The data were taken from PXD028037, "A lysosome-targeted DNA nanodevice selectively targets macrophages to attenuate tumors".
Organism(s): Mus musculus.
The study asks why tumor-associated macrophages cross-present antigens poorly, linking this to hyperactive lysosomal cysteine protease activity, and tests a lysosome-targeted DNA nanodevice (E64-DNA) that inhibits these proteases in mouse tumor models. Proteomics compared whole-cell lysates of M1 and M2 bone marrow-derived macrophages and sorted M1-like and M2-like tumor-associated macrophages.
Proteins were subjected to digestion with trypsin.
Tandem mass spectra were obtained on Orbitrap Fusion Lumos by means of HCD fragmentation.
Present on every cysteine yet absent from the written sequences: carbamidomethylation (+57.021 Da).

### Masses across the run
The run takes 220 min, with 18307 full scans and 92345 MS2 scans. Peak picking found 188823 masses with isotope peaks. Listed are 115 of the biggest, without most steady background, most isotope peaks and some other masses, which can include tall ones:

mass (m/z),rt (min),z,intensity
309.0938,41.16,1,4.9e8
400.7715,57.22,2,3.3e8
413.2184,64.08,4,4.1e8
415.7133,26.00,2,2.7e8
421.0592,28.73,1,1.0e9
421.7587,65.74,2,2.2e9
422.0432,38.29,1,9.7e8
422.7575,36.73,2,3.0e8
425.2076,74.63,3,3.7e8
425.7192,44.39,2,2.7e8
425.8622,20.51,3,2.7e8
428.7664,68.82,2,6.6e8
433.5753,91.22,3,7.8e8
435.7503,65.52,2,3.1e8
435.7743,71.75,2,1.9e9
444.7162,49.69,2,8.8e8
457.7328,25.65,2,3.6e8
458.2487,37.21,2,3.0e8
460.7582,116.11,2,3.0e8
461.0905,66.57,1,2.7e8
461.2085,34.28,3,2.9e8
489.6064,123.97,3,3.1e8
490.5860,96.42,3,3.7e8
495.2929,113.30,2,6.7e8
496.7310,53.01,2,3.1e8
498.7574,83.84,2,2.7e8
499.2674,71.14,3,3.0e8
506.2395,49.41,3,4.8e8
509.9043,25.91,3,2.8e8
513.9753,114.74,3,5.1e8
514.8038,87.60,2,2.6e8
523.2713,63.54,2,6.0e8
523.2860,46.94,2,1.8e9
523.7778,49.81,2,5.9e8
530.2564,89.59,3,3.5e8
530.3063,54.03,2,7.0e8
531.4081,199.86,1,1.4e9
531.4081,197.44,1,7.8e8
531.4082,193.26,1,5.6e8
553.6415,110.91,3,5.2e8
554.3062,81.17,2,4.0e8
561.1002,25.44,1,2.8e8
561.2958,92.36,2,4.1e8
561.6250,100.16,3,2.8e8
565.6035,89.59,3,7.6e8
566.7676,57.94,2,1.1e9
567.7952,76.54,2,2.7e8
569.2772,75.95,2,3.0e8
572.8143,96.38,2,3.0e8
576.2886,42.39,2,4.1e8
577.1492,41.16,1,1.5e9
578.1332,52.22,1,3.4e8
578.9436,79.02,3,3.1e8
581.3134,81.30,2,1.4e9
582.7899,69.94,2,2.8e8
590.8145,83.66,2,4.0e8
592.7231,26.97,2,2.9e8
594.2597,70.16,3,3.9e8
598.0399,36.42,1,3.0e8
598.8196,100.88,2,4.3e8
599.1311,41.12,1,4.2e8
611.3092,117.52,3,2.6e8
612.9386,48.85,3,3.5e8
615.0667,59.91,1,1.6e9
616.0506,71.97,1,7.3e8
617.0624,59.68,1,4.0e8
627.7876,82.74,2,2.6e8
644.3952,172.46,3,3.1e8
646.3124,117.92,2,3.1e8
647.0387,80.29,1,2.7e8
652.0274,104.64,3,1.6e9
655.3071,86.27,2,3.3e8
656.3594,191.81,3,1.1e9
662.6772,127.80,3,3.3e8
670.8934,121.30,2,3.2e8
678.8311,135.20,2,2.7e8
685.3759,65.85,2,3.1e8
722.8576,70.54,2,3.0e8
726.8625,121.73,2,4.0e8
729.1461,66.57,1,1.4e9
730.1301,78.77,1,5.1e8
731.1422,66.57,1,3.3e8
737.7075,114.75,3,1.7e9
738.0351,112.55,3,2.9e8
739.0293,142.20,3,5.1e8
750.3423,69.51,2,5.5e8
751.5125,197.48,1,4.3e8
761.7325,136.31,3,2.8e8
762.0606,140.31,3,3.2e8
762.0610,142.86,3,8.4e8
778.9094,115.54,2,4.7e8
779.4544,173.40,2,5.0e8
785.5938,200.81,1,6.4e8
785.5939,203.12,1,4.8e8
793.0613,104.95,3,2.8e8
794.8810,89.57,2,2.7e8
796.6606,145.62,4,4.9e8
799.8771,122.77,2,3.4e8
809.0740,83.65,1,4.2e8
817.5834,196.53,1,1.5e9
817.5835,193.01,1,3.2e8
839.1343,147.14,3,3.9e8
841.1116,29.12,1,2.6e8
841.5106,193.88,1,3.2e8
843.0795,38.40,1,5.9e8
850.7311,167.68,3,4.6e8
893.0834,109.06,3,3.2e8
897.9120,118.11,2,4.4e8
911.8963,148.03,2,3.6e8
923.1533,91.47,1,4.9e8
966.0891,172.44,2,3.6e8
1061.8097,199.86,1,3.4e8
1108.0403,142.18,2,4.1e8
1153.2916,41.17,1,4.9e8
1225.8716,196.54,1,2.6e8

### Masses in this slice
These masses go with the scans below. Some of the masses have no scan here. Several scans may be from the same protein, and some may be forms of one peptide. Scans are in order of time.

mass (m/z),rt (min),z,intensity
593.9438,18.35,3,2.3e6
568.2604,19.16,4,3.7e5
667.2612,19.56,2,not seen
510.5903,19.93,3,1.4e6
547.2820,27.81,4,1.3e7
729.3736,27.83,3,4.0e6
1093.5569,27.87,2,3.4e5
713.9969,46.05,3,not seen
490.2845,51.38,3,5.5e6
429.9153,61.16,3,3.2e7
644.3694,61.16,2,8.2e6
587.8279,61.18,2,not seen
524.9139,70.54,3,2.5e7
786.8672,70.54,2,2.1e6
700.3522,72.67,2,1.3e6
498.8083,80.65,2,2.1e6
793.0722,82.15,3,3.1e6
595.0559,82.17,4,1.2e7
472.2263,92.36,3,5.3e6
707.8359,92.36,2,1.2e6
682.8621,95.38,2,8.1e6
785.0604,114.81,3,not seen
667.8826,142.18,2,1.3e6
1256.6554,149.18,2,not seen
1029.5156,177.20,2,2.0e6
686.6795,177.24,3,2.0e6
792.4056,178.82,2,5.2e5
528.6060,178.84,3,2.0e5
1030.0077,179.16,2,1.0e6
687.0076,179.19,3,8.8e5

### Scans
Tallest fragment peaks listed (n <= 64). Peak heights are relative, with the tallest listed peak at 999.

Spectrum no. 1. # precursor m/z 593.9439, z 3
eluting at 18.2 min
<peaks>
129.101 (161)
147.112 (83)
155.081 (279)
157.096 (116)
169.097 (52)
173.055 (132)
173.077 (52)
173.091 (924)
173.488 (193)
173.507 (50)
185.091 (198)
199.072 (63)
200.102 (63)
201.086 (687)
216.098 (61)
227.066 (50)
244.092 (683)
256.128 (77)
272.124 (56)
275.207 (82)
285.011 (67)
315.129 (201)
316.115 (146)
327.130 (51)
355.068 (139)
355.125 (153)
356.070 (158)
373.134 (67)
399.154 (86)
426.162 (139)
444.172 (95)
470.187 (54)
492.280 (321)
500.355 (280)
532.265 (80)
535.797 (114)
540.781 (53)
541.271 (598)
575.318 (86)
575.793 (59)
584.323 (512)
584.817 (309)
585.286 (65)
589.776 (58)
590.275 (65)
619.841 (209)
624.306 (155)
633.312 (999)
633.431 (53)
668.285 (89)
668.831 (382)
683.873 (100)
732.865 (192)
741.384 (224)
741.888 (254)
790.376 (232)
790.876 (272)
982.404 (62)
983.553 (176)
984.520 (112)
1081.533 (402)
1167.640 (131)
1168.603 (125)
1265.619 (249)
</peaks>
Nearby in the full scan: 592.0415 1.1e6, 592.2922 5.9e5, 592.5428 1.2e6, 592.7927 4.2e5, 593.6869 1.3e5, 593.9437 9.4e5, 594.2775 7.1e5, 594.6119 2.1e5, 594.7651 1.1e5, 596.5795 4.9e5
What each peak is: y1+ (147.11), y2+ (275.21), y4+ (500.36), y9+ (1081.53), y9++ (541.27), y11+ (1265.62), y11++ (633.31), y12++ (668.83), y14++ (732.87), y15++ (790.38), b2+ (201.09), b3+ (316.12), b4+ (373.13), b5+ (444.17), y1-H2O+ (129.10), y9-H3PO4+ (983.55), y9-H3PO4++ (492.28), y9-H2O++ (532.27), y10-H3PO4++ (535.80), y11-H3PO4+ (1167.64), y11-H3PO4++ (584.32), y11-H2O++ (624.31), y12-H3PO4++ (619.84), y14-H3PO4++ (683.87), y15-H3PO4++ (741.38), b4-H2O+ (355.13), b5-H2O+ (426.16), a2+ (173.09), internal PS-CO (157.10), internal AP (169.10), internal DG (173.06), internal PS (185.09), internal GAA (200.10), internal DGA (244.09), internal APS (256.13), internal SPS (272.12), internal DGAA (315.13), y15-H3PO4++ iso1 (741.89), y15++ iso1 (790.88)
Proposed sequence: AEDGAAPSPSSET[+79.9663]PKKK - 60% / AEDGAAPSPSS[+79.9663]ETPKKK - 20% / AEDGAAPSPS[+79.9663]SETPKKK - 15%
From: Myristoylated alanine-rich C-kinase substrate (Marcks, P26645)

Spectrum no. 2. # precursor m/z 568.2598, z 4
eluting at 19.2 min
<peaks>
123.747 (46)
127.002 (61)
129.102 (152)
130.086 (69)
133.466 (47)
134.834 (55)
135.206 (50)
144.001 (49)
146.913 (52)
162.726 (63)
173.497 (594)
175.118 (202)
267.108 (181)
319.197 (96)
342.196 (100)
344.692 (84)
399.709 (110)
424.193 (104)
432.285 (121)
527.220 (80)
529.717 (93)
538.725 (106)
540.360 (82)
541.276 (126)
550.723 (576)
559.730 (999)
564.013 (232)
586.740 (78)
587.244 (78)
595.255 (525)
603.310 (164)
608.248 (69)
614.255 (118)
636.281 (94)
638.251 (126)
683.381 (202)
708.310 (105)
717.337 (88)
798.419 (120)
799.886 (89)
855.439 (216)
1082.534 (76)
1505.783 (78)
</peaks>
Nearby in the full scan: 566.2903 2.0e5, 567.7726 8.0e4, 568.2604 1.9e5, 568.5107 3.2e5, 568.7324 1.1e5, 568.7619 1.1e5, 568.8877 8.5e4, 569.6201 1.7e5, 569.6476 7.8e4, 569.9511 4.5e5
What each peak is: y3+ (319.20), y4+ (432.29), y7+ (683.38), y7++ (342.20), y8+ (798.42), y8++ (399.71), y9+ (855.44), y11++ (541.28), y14++ (717.34), b2+ (267.11), b5+ (638.25), b10++ (595.26), b12++ (708.31), y1-H2O+ (129.10), y1-NH3+ (130.09), b9-NH3++ (529.72), b10-NH3++ (586.74), p-NH3++++ (564.01), internal ATHN (424.19), b10-NH3++ iso1 (587.24)
Proposed sequence: HEENQQATHNPEGN[+0.9840]GGHLATK - 90%
From: Biorientation of chromosomes in cell division protein 1-like 1 (Bod1l, E9Q6J5)

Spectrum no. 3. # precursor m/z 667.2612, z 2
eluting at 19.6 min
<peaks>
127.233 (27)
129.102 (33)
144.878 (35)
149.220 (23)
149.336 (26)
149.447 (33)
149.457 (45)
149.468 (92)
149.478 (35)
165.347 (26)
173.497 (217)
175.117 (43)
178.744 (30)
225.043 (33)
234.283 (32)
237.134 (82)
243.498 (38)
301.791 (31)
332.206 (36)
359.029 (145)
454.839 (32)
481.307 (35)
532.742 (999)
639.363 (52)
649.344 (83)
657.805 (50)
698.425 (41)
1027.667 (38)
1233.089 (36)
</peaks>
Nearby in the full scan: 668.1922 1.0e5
What each peak is: none
Proposed sequence: no reliable match

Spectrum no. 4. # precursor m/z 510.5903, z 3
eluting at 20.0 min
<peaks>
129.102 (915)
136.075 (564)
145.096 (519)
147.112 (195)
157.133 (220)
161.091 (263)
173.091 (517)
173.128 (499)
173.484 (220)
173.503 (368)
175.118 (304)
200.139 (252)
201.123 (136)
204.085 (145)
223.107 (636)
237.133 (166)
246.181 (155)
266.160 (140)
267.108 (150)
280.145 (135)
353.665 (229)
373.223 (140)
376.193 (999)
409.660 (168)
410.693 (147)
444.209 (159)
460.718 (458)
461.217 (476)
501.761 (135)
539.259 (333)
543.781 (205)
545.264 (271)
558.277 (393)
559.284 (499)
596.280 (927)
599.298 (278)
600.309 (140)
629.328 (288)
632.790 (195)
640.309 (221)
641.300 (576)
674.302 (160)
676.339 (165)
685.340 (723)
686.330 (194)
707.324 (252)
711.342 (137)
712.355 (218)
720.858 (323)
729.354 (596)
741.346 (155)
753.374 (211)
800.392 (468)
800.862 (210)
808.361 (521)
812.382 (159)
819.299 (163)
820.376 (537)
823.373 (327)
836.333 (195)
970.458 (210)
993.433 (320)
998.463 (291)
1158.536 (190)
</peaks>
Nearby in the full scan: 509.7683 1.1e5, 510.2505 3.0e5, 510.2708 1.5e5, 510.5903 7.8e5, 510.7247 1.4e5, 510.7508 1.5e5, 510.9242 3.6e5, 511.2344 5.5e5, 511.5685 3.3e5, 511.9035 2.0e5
What each peak is: y2+ (161.09), y5+ (444.21), y6+ (600.31), y7+ (729.35), y8+ (800.39), y12+ (1158.54), b2+ (173.09), b7+ (629.33), b11++ (543.78), b14++ (685.34), b15++ (720.86), y7-H2O+ (711.34), b8-H2O+ (712.36), b14-H2O++ (676.34), a2+ (145.10)
Proposed sequence: TAAKGEATAERPGEAA - 99%
From: Myristoylated alanine-rich C-kinase substrate (Marcks, P26645)

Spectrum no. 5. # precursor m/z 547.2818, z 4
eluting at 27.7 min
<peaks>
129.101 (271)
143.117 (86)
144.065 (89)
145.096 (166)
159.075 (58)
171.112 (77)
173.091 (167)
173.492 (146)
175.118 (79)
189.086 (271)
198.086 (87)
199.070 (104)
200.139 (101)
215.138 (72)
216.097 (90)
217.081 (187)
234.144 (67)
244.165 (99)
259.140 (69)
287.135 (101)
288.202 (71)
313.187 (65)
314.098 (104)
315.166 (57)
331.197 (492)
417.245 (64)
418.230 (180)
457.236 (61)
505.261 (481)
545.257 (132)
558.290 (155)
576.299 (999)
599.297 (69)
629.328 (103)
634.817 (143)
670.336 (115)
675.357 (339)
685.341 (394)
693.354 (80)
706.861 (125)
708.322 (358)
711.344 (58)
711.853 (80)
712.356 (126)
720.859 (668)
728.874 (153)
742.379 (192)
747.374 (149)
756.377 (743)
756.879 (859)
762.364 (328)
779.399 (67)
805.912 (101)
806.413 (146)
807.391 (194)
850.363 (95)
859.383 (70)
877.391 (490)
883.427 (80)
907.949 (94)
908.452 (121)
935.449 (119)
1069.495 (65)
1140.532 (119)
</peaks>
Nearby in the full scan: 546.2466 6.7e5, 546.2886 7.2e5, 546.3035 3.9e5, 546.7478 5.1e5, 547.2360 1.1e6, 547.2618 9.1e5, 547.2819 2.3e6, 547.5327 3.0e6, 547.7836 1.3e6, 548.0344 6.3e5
Compared with scan 4, the neutral mass is about 656.35 Da heavier. Recurring here: scan 4's b2+, b7+, b14++ and b15++.
What each peak is: y2+ (234.14), y3+ (331.20), y4+ (418.23), y5+ (505.26), y6+ (576.30), y14++ (693.35), y15++ (728.87), y16++ (779.40), y19++ (907.95), b2+ (173.09), b6+ (558.29), b7+ (629.33), b7++ (315.17), b14++ (685.34), b15++ (720.86), b16++ (756.38), b17++ (805.91), y1-H2O+ (129.10), y3-H2O+ (313.19), y17-NH3++ (806.41), b8-H2O+ (712.36), b15-H2O++ (711.85), b16-H2O++ (747.37), a2+ (145.10), internal AV-CO (143.12), internal AS (159.08), internal AV (171.11), internal AK (200.14), b16++ iso1 (756.88), y19++ iso1 (908.45)
Proposed sequence: TAAKGEATAERPGEAAVASSPSK - 99%
From: Myristoylated alanine-rich C-kinase substrate (Marcks, P26645)

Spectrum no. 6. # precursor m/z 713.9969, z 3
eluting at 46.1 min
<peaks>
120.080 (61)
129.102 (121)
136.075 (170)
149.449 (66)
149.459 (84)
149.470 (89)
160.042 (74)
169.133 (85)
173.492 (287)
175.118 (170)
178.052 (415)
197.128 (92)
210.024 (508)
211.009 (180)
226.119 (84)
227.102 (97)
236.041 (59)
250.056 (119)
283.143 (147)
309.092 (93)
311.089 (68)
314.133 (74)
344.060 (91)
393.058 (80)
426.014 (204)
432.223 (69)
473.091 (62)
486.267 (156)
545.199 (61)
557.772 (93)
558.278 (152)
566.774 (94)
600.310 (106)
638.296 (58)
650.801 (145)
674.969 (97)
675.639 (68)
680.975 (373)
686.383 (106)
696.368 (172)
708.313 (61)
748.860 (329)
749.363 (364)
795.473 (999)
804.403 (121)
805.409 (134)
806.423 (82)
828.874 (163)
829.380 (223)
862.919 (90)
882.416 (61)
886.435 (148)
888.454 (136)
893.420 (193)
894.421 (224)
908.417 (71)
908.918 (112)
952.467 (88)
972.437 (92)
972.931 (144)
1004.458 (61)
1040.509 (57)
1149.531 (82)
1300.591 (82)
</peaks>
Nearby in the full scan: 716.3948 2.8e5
What each peak is: y1+ (175.12), y4+ (486.27), y5+ (600.31), y9+ (952.47), y13+ (1300.59), y13++ (650.80), y15++ (748.86), y16++ (828.87), y19++ (972.44), y20+++ (680.98), b2+ (197.13), a2+ (169.13), p-NH3+++ (708.31), y15++ iso1 (749.36), y16++ iso1 (829.38), y19++ iso1 (972.93)
Proposed sequence: VPESACPVSSSSAGSHNPVDR - 90%
From: PH and SEC7 domain-containing protein 3 (Psd3, Q2PFD7)

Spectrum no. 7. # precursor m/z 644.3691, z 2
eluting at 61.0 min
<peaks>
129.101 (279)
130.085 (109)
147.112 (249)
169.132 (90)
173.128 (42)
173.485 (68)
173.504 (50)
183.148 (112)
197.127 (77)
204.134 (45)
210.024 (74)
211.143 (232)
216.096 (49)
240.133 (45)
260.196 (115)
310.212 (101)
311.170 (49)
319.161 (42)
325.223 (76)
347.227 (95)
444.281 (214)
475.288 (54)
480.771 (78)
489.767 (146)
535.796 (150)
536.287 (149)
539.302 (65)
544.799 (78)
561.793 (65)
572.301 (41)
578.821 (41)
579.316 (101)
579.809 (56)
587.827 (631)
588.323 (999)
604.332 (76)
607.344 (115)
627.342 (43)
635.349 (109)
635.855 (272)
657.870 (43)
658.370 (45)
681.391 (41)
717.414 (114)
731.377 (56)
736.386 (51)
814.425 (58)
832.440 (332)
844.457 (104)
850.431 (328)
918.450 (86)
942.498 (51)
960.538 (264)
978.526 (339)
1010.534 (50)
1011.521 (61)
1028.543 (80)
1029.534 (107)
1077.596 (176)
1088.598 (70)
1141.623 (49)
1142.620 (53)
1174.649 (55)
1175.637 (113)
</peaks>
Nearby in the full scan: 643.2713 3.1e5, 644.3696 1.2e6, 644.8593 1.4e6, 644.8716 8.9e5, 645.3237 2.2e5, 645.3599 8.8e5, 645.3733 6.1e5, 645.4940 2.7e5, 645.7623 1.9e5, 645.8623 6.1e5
What each peak is: y1+ (147.11), y2+ (260.20), y3+ (347.23), y4+ (444.28), y5+ (607.34), y6+ (736.39), y7+ (850.43), y8+ (978.53), y8++ (489.77), y9+ (1077.60), y9++ (539.30), y10+ (1174.65), y10++ (587.83), b2+ (211.14), b3+ (310.21), b6+ (681.39), b7+ (844.46), b9+ (1028.54), b10+ (1141.62), y1-H2O+ (129.10), y1-NH3+ (130.09), y10-H2O++ (578.82), y10-NH3++ (579.32), b9-H2O+ (1010.53), b9-NH3+ (1011.52), a2+ (183.15), p-NH3++ (635.86), internal PV-CO (169.13), internal PV (197.13), internal PVK (325.22), b10+ iso1 (1142.62)
Proposed sequence: LPVKNEYPSIK - 99%
From: NPC intracellular cholesterol transporter 2 (Npc2, Q9Z0J0)
Probably co-isolated: ISQKDIEQSIK, 2+, precursor 644.86. Ions: y4+ (475.29), b5+ (572.30), y5+ (604.33), y6+ (717.41), b7+ (814.43), y7+ (832.44), y8+ (960.54), y9+ (1088.60)

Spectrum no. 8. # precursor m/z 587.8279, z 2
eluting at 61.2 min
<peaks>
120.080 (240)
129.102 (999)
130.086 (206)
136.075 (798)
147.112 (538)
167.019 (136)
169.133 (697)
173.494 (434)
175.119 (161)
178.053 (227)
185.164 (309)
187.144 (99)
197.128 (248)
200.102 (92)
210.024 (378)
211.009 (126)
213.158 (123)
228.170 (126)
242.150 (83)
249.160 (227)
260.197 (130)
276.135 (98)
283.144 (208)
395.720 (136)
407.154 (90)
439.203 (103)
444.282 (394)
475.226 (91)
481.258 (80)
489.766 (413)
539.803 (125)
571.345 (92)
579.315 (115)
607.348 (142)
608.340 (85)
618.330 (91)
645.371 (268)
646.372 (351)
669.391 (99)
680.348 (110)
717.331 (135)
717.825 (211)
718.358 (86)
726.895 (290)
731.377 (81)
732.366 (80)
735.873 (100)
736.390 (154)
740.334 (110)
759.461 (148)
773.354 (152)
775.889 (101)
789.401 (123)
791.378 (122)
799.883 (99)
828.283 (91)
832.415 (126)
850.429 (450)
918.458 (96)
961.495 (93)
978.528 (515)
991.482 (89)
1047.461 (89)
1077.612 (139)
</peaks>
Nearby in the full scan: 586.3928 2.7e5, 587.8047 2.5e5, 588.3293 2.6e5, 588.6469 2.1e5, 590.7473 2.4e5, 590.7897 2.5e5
Against scan 7, the neutral mass is about 113.08 Da lighter. Recurring here: scan 7's y2+, y4+, y5+, y6+, y7+, y8+, y8++ and y9+. Shifted by that mass: that scan's b3+ to 197.13 (b2+ here), b7+ to 731.38 (b6+ here).
What each peak is: y1+ (147.11), y2+ (260.20), y4+ (444.28), y5+ (607.35), y6+ (736.39), y7+ (850.43), y8+ (978.53), y8++ (489.77), y9+ (1077.61), b2+ (197.13), b6+ (731.38), y1-H2O+ (129.10), y1-NH3+ (130.09), y7-H2O+ (832.42), y8-NH3+ (961.50), y8-NH3++ (481.26), a2+ (169.13), p-NH3++ (579.32), internal VK (228.17), internal NEY (407.15), imm. Y (136.08)
Proposed sequence: PVKNEYPSIK - 99%
From: NPC intracellular cholesterol transporter 2 (Npc2, Q9Z0J0)

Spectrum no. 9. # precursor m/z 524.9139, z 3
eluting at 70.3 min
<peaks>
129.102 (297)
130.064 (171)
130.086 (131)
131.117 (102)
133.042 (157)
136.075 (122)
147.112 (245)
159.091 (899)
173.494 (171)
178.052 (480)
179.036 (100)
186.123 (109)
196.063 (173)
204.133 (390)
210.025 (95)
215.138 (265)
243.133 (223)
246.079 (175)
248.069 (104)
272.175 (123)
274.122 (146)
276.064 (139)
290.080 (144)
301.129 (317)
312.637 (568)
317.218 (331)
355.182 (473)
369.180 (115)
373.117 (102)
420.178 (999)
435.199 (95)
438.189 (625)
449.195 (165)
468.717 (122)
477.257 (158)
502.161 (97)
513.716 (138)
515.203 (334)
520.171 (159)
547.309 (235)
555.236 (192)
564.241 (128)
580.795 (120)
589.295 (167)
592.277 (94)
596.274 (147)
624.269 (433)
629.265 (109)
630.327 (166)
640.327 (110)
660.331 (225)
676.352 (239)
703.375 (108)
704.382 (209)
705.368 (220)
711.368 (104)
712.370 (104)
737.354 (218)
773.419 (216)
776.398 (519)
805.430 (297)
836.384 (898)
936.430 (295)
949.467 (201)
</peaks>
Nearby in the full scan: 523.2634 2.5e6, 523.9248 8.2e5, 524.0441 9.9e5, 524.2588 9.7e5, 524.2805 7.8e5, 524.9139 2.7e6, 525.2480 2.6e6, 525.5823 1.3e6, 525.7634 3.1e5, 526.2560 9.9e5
What each peak is: y1+ (147.11), y2+ (204.13), y3+ (317.22), y5+ (547.31), y6+ (676.35), y7+ (836.38), y8+ (949.47), b2+ (301.13), b3+ (438.19), b4+ (624.27), b4++ (312.64), b5+ (737.35), b5++ (369.18), b6++ (449.20), b7++ (513.72), b8++ (564.24), y1-H2O+ (129.10), y1-NH3+ (130.09), y2-H2O+ (186.12), b3-H2O+ (420.18), b8-H2O++ (555.24), a4+ (596.27), internal EL-CO (215.14), internal EL (243.13), internal IC (274.12), internal CE (290.08), internal CETE (520.17), imm. C(cam) (133.04), imm. Y (136.08), imm. W (159.09)
Proposed sequence: HYHWICETELGK - 99%
From: Macrophage galactose N-acetyl-galactosamine specific lectin 2 (Mgl2, A9XX86)

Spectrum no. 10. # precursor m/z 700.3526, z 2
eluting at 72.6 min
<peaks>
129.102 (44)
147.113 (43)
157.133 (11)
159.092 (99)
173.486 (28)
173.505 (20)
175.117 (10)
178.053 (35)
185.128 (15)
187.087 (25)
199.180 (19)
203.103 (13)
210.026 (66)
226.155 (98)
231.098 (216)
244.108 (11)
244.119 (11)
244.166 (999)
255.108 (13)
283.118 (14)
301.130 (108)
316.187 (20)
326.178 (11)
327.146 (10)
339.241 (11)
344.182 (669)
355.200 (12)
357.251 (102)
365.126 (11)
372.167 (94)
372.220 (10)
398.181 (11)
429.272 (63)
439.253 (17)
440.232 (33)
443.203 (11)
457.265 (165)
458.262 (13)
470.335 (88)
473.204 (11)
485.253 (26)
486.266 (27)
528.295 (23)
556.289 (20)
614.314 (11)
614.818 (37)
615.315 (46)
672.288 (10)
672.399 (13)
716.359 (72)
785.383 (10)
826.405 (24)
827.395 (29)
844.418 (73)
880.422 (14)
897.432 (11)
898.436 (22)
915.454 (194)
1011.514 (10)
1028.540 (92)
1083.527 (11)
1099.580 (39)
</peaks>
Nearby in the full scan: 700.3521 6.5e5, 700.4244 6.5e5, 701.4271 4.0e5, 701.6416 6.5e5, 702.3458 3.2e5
What each peak is: y1+ (147.11), y2+ (244.17), y4+ (486.27), y5+ (615.32), y6+ (716.36), y7+ (844.42), y8+ (915.45), y9+ (1028.54), y10+ (1099.58), b3+ (301.13), b4+ (372.17), b5+ (485.25), b6+ (556.29), y1-H2O+ (129.10), y2-H2O+ (226.16), y3-NH3+ (355.20), y7-H2O+ (826.41), y7-NH3+ (827.40), y8-NH3+ (898.44), y9-NH3+ (1011.51), b3-H2O+ (283.12), a6+ (528.30), internal AL-CO (157.13), internal AL (185.13), internal TE-CO (203.10), internal TE (231.10), internal GW (244.11), internal QTEN (473.20), imm. W (159.09)
Proposed sequence: GGWALAQTENQPK - 99%
From: Docking protein 1 (Dok1, P97465)

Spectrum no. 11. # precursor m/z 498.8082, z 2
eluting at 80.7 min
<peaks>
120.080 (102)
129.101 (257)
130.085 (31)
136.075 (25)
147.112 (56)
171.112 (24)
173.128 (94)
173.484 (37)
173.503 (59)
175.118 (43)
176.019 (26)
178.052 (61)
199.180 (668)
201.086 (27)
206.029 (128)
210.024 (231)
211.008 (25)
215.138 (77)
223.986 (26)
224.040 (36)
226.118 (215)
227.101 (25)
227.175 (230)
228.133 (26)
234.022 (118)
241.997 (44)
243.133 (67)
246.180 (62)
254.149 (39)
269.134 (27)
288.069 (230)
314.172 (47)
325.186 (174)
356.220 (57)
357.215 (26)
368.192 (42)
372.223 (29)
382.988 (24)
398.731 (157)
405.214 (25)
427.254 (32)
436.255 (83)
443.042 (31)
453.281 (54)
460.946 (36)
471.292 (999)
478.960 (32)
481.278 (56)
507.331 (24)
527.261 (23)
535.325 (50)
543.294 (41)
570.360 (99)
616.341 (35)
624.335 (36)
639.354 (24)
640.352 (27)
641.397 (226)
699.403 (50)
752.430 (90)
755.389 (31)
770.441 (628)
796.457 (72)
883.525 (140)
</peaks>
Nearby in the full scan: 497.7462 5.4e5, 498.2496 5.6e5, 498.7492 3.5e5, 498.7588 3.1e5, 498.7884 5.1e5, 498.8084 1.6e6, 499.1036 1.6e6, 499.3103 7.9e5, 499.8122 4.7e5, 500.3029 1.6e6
What each peak is: y1+ (147.11), y2+ (246.18), y4+ (471.29), y5+ (570.36), y6+ (641.40), y7+ (770.44), y8+ (883.53), b2+ (227.18), b3+ (356.22), b4+ (427.25), y1-H2O+ (129.10), y1-NH3+ (130.09), y3-NH3+ (357.22), y4-H2O+ (453.28), y7-H2O+ (752.43), a2+ (199.18), internal AV (171.11), internal EA (201.09), internal LE-CO (215.14), internal PQ (226.12), internal QV (228.13), internal LE (243.13), internal LEA (314.17), internal VPQ (325.19)
Proposed sequence: ILEAVPQVK - 99%
From: GMP reductase 1 (Gmpr, Q9DCZ1)

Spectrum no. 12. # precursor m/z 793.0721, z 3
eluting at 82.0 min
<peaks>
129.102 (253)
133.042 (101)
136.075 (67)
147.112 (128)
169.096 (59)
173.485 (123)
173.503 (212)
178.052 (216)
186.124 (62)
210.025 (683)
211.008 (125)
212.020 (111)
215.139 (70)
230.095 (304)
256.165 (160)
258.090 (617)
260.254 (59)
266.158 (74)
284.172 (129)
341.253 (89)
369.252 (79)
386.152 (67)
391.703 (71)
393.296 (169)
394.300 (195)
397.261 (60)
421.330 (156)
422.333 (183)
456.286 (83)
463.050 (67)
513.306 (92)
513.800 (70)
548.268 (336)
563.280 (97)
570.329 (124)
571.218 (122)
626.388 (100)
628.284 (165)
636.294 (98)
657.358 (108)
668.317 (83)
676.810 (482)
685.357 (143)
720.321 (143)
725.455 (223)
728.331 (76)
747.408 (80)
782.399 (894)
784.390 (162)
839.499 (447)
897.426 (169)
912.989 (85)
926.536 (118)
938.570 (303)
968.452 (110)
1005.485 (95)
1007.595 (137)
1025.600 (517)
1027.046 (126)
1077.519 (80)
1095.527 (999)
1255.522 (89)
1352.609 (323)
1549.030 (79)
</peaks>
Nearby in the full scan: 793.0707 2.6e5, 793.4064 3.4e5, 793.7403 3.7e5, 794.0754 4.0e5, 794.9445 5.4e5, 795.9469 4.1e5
What each peak is: y1+ (147.11), y2+ (284.17), y3+ (397.26), y6+ (782.40), y6++ (391.70), y7+ (897.43), y9+ (1095.53), y9++ (548.27), y10++ (628.28), y11+ (1352.61), y11++ (676.81), y12++ (720.32), b3+ (256.17), b4+ (369.25), b6+ (626.39), b7+ (725.46), b8+ (839.50), b9+ (938.57), b10+ (1025.60), b10++ (513.31), y5-NH3+ (668.32), y9-H2O+ (1077.52), b10-H2O+ (1007.60), a2+ (129.10), a4+ (341.25), internal PC-CO (230.10), internal PC (258.09), internal PCQ (386.15), internal PCPTD (571.22), internal PCQLH (636.29), imm. C(cam) (133.04)
Proposed sequence: VGVIKEVNVSPCPTDPCQLHK - 99%
From: NPC intracellular cholesterol transporter 2 (Npc2, Q9Z0J0)

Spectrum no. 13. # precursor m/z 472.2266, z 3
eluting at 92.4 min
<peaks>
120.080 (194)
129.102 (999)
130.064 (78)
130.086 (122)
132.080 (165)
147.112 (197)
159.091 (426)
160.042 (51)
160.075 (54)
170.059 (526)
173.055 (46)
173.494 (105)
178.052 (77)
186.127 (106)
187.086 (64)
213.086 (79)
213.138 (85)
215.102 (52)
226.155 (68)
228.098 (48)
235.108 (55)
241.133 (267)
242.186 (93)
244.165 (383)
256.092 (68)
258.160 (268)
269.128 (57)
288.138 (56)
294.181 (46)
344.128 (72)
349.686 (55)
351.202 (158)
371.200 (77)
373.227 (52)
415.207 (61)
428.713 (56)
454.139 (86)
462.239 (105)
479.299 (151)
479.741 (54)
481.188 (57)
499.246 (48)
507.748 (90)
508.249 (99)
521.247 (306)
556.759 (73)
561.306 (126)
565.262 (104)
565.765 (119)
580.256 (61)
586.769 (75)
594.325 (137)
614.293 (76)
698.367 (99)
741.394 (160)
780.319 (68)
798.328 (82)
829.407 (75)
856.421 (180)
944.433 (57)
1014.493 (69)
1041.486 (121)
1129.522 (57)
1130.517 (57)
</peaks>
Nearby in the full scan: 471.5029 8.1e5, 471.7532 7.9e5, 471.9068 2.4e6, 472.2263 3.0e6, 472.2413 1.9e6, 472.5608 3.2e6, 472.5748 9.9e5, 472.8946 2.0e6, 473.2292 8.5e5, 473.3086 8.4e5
What each peak is: y1+ (147.11), y2+ (294.18), y3+ (351.20), y4+ (479.30), y5+ (594.33), y6+ (741.39), y6++ (371.20), y7+ (856.42), y7++ (428.71), y9+ (1014.49), y9++ (507.75), y10+ (1129.52), y10++ (565.26), y1-H2O+ (129.10), y1-NH3+ (130.09), a2+ (258.16), imm. F (120.08), imm. W (159.09), y9++ iso1 (508.25), y10++ iso1 (565.77), y10+ iso1 (1130.52)
Proposed sequence: WVDGTDFDKGFK - 99%
From: Macrophage galactose N-acetyl-galactosamine specific lectin 2 (Mgl2, A9XX86)
Probably co-isolated: LKMPDMHVSMPK, 3+, precursor 471.91. Ions: b2+ (242.19), y2+ (244.17), b3+ (373.23), y4+ (462.24), y5+ (561.31), y6+ (698.37), y7+ (829.41), y8+ (944.43), y9+ (1041.49)

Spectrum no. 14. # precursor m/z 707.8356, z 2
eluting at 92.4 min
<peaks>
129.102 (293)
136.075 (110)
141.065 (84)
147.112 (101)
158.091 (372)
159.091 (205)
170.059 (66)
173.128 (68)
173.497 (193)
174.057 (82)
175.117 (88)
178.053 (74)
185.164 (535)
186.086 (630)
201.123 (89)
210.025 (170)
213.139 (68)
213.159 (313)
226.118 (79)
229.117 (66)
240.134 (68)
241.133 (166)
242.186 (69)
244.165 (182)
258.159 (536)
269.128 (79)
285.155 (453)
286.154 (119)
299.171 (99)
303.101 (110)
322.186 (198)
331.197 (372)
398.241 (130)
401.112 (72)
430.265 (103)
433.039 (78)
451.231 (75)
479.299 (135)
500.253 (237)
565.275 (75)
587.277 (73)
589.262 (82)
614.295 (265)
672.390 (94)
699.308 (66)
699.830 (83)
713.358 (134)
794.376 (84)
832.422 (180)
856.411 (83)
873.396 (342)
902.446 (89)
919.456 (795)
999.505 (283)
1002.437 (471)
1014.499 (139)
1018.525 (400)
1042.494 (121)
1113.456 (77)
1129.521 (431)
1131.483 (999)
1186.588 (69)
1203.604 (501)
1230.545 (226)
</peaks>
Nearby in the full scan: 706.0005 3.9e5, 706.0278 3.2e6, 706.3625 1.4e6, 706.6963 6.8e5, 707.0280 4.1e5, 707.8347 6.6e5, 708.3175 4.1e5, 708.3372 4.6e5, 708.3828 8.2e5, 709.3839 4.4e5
The same neutral mass as scan 13, at another charge and at about the same time. Shared peaks include scan 13's y1+, y4+, y7+, y9+ and y10+.
What each peak is: y1+ (147.11), y4+ (479.30), y7+ (856.41), y9+ (1014.50), y10+ (1129.52), b2+ (286.15), y1-H2O+ (129.10), a2+ (258.16), imm. W (159.09)
Proposed sequence: WVDGTDFDKGFK - 90%
From: Macrophage galactose N-acetyl-galactosamine specific lectin 2 (Mgl2, A9XX86)
Probably co-isolated: NAVEECVYEFR, 2+, precursor 708.32. Ions: y1+ (175.12), b2+ (186.09), b3+ (285.16), y2+ (322.19), y3+ (451.23), y4+ (614.30), y5+ (713.36), y6+ (873.40), y7+ (1002.44), y8+ (1131.48), y9+ (1230.55)

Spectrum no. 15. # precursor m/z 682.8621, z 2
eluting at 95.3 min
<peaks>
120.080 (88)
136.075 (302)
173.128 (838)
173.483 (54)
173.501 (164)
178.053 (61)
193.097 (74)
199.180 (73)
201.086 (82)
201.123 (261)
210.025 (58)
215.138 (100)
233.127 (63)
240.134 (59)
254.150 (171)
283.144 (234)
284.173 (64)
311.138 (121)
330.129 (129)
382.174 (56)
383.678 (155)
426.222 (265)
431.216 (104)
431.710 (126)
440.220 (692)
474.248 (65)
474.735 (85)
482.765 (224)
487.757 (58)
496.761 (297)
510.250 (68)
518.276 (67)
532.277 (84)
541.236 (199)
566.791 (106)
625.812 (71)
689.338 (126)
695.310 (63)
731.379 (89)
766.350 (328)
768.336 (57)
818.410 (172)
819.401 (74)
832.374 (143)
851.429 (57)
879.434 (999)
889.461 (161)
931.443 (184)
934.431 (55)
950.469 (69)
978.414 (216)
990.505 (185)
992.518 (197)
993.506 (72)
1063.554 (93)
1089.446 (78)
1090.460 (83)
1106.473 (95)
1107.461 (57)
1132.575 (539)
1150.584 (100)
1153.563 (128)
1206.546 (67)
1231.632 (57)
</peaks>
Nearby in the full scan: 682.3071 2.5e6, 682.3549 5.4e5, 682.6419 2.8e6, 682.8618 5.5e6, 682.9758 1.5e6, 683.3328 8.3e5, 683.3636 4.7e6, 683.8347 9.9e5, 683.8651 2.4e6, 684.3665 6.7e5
What each peak is: y2+ (215.14), b6+ (541.24), b8+ (766.35), b8++ (383.68), b9+ (879.43), b9++ (440.22), b10+ (992.52), b10++ (496.76), b11+ (1063.55), b11++ (532.28), b12+ (1150.58), b9-H2O++ (431.22), b9-NH3++ (431.71), b10-H2O++ (487.76), b12-H2O+ (1132.58), b12-H2O++ (566.79)
Proposed sequence: ASSAHSPQLIASVP - 90%
From: Macrophage galactose N-acetyl-galactosamine specific lectin 2 (Mgl2, A9XX86)
Probably co-isolated: TVYFAEEVQCEGNSFHK, 3+, precursor 682.31. Ions: b2+ (201.12), y2+ (284.17), y4+ (518.28), y6+ (689.34), y8+ (978.41), y9+ (1106.47)

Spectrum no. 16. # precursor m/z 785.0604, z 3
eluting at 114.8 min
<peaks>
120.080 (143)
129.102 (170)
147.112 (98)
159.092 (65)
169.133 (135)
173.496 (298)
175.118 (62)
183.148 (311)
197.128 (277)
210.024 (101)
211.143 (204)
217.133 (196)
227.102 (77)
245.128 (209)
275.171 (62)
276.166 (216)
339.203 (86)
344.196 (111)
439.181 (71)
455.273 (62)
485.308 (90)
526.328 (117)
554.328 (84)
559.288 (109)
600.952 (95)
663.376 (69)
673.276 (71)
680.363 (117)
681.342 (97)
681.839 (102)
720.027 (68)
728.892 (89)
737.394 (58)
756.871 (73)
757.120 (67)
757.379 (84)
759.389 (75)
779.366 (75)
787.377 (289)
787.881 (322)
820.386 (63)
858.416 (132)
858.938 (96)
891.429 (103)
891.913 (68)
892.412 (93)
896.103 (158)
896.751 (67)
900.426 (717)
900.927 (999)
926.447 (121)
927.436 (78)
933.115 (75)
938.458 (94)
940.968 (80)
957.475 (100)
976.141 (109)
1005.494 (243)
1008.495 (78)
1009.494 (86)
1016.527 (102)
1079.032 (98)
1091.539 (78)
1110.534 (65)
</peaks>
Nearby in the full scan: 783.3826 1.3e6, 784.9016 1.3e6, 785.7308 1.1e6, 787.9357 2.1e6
What each peak is: y1+ (147.11), y2+ (275.17), y4+ (485.31), y6+ (759.39), y9+ (1016.53), y12++ (681.34), y14++ (787.38), y16++ (900.43), y18++ (1005.49), y19++ (1079.03), b2+ (197.13), b3+ (344.20), b5+ (554.33), y1-H2O+ (129.10), y16-H2O++ (891.43), y16-NH3++ (891.91), a2+ (169.13), internal PIQ (339.20), internal PEPD (439.18), imm. F (120.08), y12++ iso1 (681.84), y14++ iso1 (787.88), y16-NH3++ iso1 (892.41), y16++ iso1 (900.93)
Proposed sequence: VPFPIPEPDGCKSGINCPIQK - 99%
From: NPC intracellular cholesterol transporter 2 (Npc2, Q9Z0J0)

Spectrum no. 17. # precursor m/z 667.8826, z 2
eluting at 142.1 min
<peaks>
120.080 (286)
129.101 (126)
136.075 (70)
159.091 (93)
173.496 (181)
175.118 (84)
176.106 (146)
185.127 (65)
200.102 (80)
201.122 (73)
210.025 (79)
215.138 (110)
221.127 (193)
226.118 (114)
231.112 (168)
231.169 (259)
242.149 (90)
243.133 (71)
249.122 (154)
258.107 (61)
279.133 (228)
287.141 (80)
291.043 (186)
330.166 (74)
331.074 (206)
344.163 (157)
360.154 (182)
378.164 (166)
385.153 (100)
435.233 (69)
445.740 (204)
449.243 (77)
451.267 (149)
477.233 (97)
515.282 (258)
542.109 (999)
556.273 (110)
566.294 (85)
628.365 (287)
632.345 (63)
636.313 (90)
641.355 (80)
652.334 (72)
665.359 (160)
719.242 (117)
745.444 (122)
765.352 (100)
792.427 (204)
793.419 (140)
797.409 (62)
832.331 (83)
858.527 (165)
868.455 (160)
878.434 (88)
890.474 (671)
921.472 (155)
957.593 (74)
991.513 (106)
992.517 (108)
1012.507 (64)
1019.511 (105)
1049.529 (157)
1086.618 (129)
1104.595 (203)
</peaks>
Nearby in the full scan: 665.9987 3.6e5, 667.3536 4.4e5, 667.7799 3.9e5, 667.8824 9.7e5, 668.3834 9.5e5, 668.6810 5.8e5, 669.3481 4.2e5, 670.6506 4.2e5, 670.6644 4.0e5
What each peak is: y2+ (231.17), y7+ (745.44), y8+ (858.53), y9+ (957.59), b2+ (249.12), b3+ (378.16), b4+ (477.23), b9+ (991.51), b10+ (1104.60), b2-H2O+ (231.11), b3-H2O+ (360.15), a2+ (221.13), internal TEV (330.17), imm. F (120.08), b9+ iso1 (992.52)
Proposed sequence: FTEVLKTN[+0.9840]GLLV - 95%
From: Large ribosomal subunit protein uL13 (Rpl13a, P19253)

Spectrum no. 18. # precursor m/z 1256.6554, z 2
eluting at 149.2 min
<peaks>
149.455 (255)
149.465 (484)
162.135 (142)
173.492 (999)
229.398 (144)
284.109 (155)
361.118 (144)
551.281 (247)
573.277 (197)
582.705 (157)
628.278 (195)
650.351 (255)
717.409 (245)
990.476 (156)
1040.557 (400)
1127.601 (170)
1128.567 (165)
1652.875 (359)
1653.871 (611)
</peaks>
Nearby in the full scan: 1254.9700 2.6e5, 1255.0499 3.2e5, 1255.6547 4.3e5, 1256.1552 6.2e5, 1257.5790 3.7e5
What each peak is: y7+ (717.41), y10+ (1040.56), y11+ (1127.60), y16+ (1652.88), b5+ (573.28), internal AEC (361.12), y16+ iso1 (1653.87)
Proposed sequence: LAECVSVVPVTVESPPEPGAVAFR isolated at M+2 - 60% / anything else - 40%
From: Docking protein 1 (Dok1, P97465), if the peptide is right

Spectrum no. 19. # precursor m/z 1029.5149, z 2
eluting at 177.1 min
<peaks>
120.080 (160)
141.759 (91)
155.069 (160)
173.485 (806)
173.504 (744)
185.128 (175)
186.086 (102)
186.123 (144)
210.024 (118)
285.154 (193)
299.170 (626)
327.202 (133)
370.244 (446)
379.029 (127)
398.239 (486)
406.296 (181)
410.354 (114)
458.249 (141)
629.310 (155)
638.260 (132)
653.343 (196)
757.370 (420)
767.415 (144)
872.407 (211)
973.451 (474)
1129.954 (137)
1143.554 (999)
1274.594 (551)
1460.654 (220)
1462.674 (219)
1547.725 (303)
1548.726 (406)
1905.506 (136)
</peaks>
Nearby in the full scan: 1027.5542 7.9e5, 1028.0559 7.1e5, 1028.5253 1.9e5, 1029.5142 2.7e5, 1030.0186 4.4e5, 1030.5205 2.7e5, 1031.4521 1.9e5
What each peak is: y3+ (458.25), y5+ (629.31), y6+ (757.37), y7+ (872.41), y8+ (973.45), y10+ (1143.55), y11+ (1274.59), y12+ (1460.65), y13+ (1547.73), b2+ (185.13), b3+ (299.17), b4+ (398.24), b7-NH3+ (767.42), a4+ (370.24), internal AN (186.09), internal ANV (285.15), internal NVL (327.20), y13+ iso1 (1548.73)
Proposed sequence: LANVLSWMGLTDQNGPWR - 99%
From: Macrophage galactose N-acetyl-galactosamine specific lectin 2 (Mgl2, A9XX86)

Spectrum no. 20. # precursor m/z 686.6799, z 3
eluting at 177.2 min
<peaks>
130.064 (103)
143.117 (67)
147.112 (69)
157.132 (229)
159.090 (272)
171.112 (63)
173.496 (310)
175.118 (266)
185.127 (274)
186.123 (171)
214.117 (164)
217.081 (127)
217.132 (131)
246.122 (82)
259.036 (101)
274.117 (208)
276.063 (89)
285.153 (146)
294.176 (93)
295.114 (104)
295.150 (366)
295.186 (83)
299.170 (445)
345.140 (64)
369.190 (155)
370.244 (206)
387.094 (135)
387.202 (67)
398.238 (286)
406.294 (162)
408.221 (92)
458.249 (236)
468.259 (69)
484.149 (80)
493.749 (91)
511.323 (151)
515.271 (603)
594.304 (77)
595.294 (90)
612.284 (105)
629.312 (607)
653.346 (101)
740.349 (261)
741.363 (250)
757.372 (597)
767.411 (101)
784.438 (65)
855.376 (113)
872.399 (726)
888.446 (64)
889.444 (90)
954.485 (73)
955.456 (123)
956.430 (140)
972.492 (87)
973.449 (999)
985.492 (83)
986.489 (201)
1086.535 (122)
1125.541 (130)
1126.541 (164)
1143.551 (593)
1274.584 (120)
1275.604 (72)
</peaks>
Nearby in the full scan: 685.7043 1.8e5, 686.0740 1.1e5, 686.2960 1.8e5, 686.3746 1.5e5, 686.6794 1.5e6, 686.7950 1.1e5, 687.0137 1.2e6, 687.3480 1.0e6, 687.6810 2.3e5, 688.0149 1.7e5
Same neutral mass as scan 19, in a different charge state and at about the same time. Shared peaks include that scan's b4+, y3+, y5+, y6+, y7+, y8+, y10+ and y11+.
What each peak is: y1+ (175.12), y3+ (458.25), y4+ (515.27), y5+ (629.31), y6+ (757.37), y7+ (872.40), y8+ (973.45), y9+ (1086.54), y10+ (1143.55), y11+ (1274.58), b2+ (185.13), b3+ (299.17), b4+ (398.24), b5+ (511.32), b7+ (784.44), b9+ (972.49), y5-NH3+ (612.28), y6-NH3+ (740.35), y7-NH3+ (855.38), y8-NH3+ (956.43), y10-H2O+ (1125.54), b7-NH3+ (767.41), b9-H2O+ (954.49), b9-NH3+ (955.46), a2+ (157.13), a4+ (370.24), internal GL-CO (143.12), internal GL (171.11), internal NV-CO (186.12), internal NV (214.12), internal TD (217.08), internal SW-CO (246.12), internal SW (274.12), internal ANV (285.15), internal TDQ (345.14), internal LSW-H2O (369.19), internal LSW (387.20), imm. W (159.09), y10-H2O+ iso1 (1126.54)
Proposed sequence: LANVLSWMGLTDQNGPWR - 99%
From: Macrophage galactose N-acetyl-galactosamine specific lectin 2 (Mgl2, A9XX86)

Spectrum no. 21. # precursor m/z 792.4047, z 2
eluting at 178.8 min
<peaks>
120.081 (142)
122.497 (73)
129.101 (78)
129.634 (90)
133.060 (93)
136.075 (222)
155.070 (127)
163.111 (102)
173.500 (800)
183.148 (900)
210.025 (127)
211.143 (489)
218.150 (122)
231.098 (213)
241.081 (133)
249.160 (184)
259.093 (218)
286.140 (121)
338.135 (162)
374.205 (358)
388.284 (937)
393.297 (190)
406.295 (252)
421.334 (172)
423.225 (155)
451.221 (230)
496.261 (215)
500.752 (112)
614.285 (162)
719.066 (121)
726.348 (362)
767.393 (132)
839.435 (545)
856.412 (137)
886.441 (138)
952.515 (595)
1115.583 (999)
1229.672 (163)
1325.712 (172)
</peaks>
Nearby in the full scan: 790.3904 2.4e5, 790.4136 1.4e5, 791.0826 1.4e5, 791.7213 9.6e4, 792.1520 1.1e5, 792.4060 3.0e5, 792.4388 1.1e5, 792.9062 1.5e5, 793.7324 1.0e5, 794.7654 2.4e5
What each peak is: y2+ (218.15), y4+ (496.26), y6+ (726.35), y7+ (839.44), y8+ (952.52), y9+ (1115.58), y11+ (1325.71), b2+ (259.09), y1-H2O+ (129.10), b2-H2O+ (241.08), b3-H2O+ (338.14), b4-H2O+ (451.22), b5-H2O+ (614.29), a2+ (231.10), internal PI-CO (183.15), internal PI (211.14), internal PIY (374.21), imm. F (120.08), imm. Y (136.08)
Proposed sequence: EEPIYIITEFMAK - 99%
From: Tyrosine-protein kinase Lyn (Lyn, P25911)

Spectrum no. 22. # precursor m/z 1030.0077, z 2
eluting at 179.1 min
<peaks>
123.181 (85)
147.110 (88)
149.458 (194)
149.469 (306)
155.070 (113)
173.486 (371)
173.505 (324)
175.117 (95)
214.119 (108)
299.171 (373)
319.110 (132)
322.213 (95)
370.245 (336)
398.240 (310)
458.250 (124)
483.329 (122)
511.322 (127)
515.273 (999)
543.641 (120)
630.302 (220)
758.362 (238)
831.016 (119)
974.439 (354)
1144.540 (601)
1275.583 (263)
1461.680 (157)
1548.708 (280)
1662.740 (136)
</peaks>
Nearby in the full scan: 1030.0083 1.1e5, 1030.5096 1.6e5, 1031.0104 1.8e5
Compared with scan 20, the neutral mass is about 0.98 Da heavier. The peaks in common include that scan's b3+, b4+, b5+, y1+, y3+ and y4+. Moved by the same mass: that scan's y5+ to 630.30, y6+ to 758.36, y8+ to 974.44, y10+ to 1144.54, y11+ to 1275.58.
What each peak is: y1+ (175.12), y3+ (458.25), y4+ (515.27), y5+ (630.30), y6+ (758.36), y8+ (974.44), y10+ (1144.54), y11+ (1275.58), y12+ (1461.68), y13+ (1548.71), b3+ (299.17), b4+ (398.24), b5+ (511.32), a4+ (370.25), a5+ (483.33), internal NV (214.12)
Proposed sequence: LANVLSWMGLTDQN[+0.9840]GPWR - 99%
From: Macrophage galactose N-acetyl-galactosamine specific lectin 2 (Mgl2, A9XX86)

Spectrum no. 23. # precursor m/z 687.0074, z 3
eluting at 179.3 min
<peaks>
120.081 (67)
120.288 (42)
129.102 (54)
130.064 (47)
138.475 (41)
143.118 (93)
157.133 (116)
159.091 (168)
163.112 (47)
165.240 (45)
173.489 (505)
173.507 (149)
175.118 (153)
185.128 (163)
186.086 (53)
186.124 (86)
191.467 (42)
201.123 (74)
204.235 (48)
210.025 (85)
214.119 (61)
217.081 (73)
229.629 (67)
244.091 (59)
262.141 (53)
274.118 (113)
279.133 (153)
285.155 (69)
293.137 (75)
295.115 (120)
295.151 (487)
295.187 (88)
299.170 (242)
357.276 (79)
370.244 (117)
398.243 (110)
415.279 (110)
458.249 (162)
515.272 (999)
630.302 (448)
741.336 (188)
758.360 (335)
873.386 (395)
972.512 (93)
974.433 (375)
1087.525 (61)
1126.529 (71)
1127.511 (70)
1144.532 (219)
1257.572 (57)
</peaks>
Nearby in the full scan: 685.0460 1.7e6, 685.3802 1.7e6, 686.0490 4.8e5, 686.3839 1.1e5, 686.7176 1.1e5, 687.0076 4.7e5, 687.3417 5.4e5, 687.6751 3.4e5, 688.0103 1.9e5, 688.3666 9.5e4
Same neutral mass as scan 22, in a different charge state and at about the same time. Shared peaks include that scan's b4+, y1+, y3+, y4+, y5+, y6+, y8+ and y10+.
What each peak is: y1+ (175.12), y3+ (458.25), y3++ (229.63), y4+ (515.27), y5+ (630.30), y6+ (758.36), y7+ (873.39), y8+ (974.43), y9+ (1087.53), y10+ (1144.53), b2+ (185.13), b3+ (299.17), b4+ (398.24), b9+ (972.51), y6-NH3+ (741.34), y10-H2O+ (1126.53), y10-NH3+ (1127.51), y11-H2O+ (1257.57), a2+ (157.13), a4+ (370.24), internal AN (186.09), internal NV-CO (186.12), internal LS (201.12), internal NV (214.12), internal TD (217.08), internal DQ (244.09), internal SW (274.12), internal ANV (285.16), imm. W (159.09)
Proposed sequence: LANVLSWMGLTDQN[+0.9840]GPWR - 99%
From: Macrophage galactose N-acetyl-galactosamine specific lectin 2 (Mgl2, A9XX86)

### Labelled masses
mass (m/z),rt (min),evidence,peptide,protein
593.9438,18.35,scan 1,AEDGAAPSPSSET[+79.9663]PKKK (site uncertain),Marcks
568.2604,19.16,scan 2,HEENQQATHNPEGN[+0.9840]GGHLATK,Bod1l
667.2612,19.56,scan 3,unassigned,-
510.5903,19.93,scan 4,TAAKGEATAERPGEAA,Marcks
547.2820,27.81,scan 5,TAAKGEATAERPGEAAVASSPSK,Marcks
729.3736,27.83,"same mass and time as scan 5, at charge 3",TAAKGEATAERPGEAAVASSPSK,Marcks
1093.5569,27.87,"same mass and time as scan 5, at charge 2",TAAKGEATAERPGEAAVASSPSK,Marcks
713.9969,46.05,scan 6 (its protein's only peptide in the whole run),VPESACPVSSSSAGSHNPVDR,Psd3 (rests on one peptide)
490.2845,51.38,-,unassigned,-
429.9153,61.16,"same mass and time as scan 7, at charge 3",LPVKNEYPSIK,Npc2
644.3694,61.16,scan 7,LPVKNEYPSIK,Npc2
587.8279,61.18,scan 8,PVKNEYPSIK,Npc2
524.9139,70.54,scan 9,HYHWICETELGK,Mgl2
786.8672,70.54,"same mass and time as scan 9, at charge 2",HYHWICETELGK,Mgl2
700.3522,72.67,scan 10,GGWALAQTENQPK,Dok1
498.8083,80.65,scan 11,ILEAVPQVK,Gmpr
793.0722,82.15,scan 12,VGVIKEVNVSPCPTDPCQLHK,Npc2
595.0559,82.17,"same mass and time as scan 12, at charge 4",VGVIKEVNVSPCPTDPCQLHK,Npc2
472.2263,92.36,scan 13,WVDGTDFDKGFK,Mgl2
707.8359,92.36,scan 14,WVDGTDFDKGFK,Mgl2
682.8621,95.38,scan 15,ASSAHSPQLIASVP,Mgl2
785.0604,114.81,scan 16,VPFPIPEPDGCKSGINCPIQK,Npc2
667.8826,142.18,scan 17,FTEVLKTN[+0.9840]GLLV,Rpl13a
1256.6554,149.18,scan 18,LAECVSVVPVTVESPPEPGAVAFR isolated at M+2 (uncertain),"Dok1, if the peptide is right"
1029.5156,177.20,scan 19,LANVLSWMGLTDQNGPWR,Mgl2
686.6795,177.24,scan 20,LANVLSWMGLTDQNGPWR,Mgl2
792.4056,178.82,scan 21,EEPIYIITEFMAK,Lyn
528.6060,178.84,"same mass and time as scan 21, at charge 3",EEPIYIITEFMAK,Lyn
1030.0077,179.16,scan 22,LANVLSWMGLTDQN[+0.9840]GPWR,Mgl2
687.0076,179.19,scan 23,LANVLSWMGLTDQN[+0.9840]GPWR,Mgl2

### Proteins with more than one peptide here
- Scans 1, 4 and 5: 3 peptides of Myristoylated alanine-rich C-kinase substrate (Marcks, P26645). These scans cover residues 8-30 and 131-147 of its 309 residues.
- Scans 7, 8, 12 and 16: 4 peptides of NPC intracellular cholesterol transporter 2 (Npc2, Q9Z0J0). These scans cover residues 31-51, 83-103 and 113-123 of its 149 residues.
- Scans 9, 13, 14, 15, 19, 20, 22 and 23: 4 peptides of Macrophage galactose N-acetyl-galactosamine specific lectin 2 (Mgl2, A9XX86). These scans cover residues 241-270 and 356-381 of its 381 residues.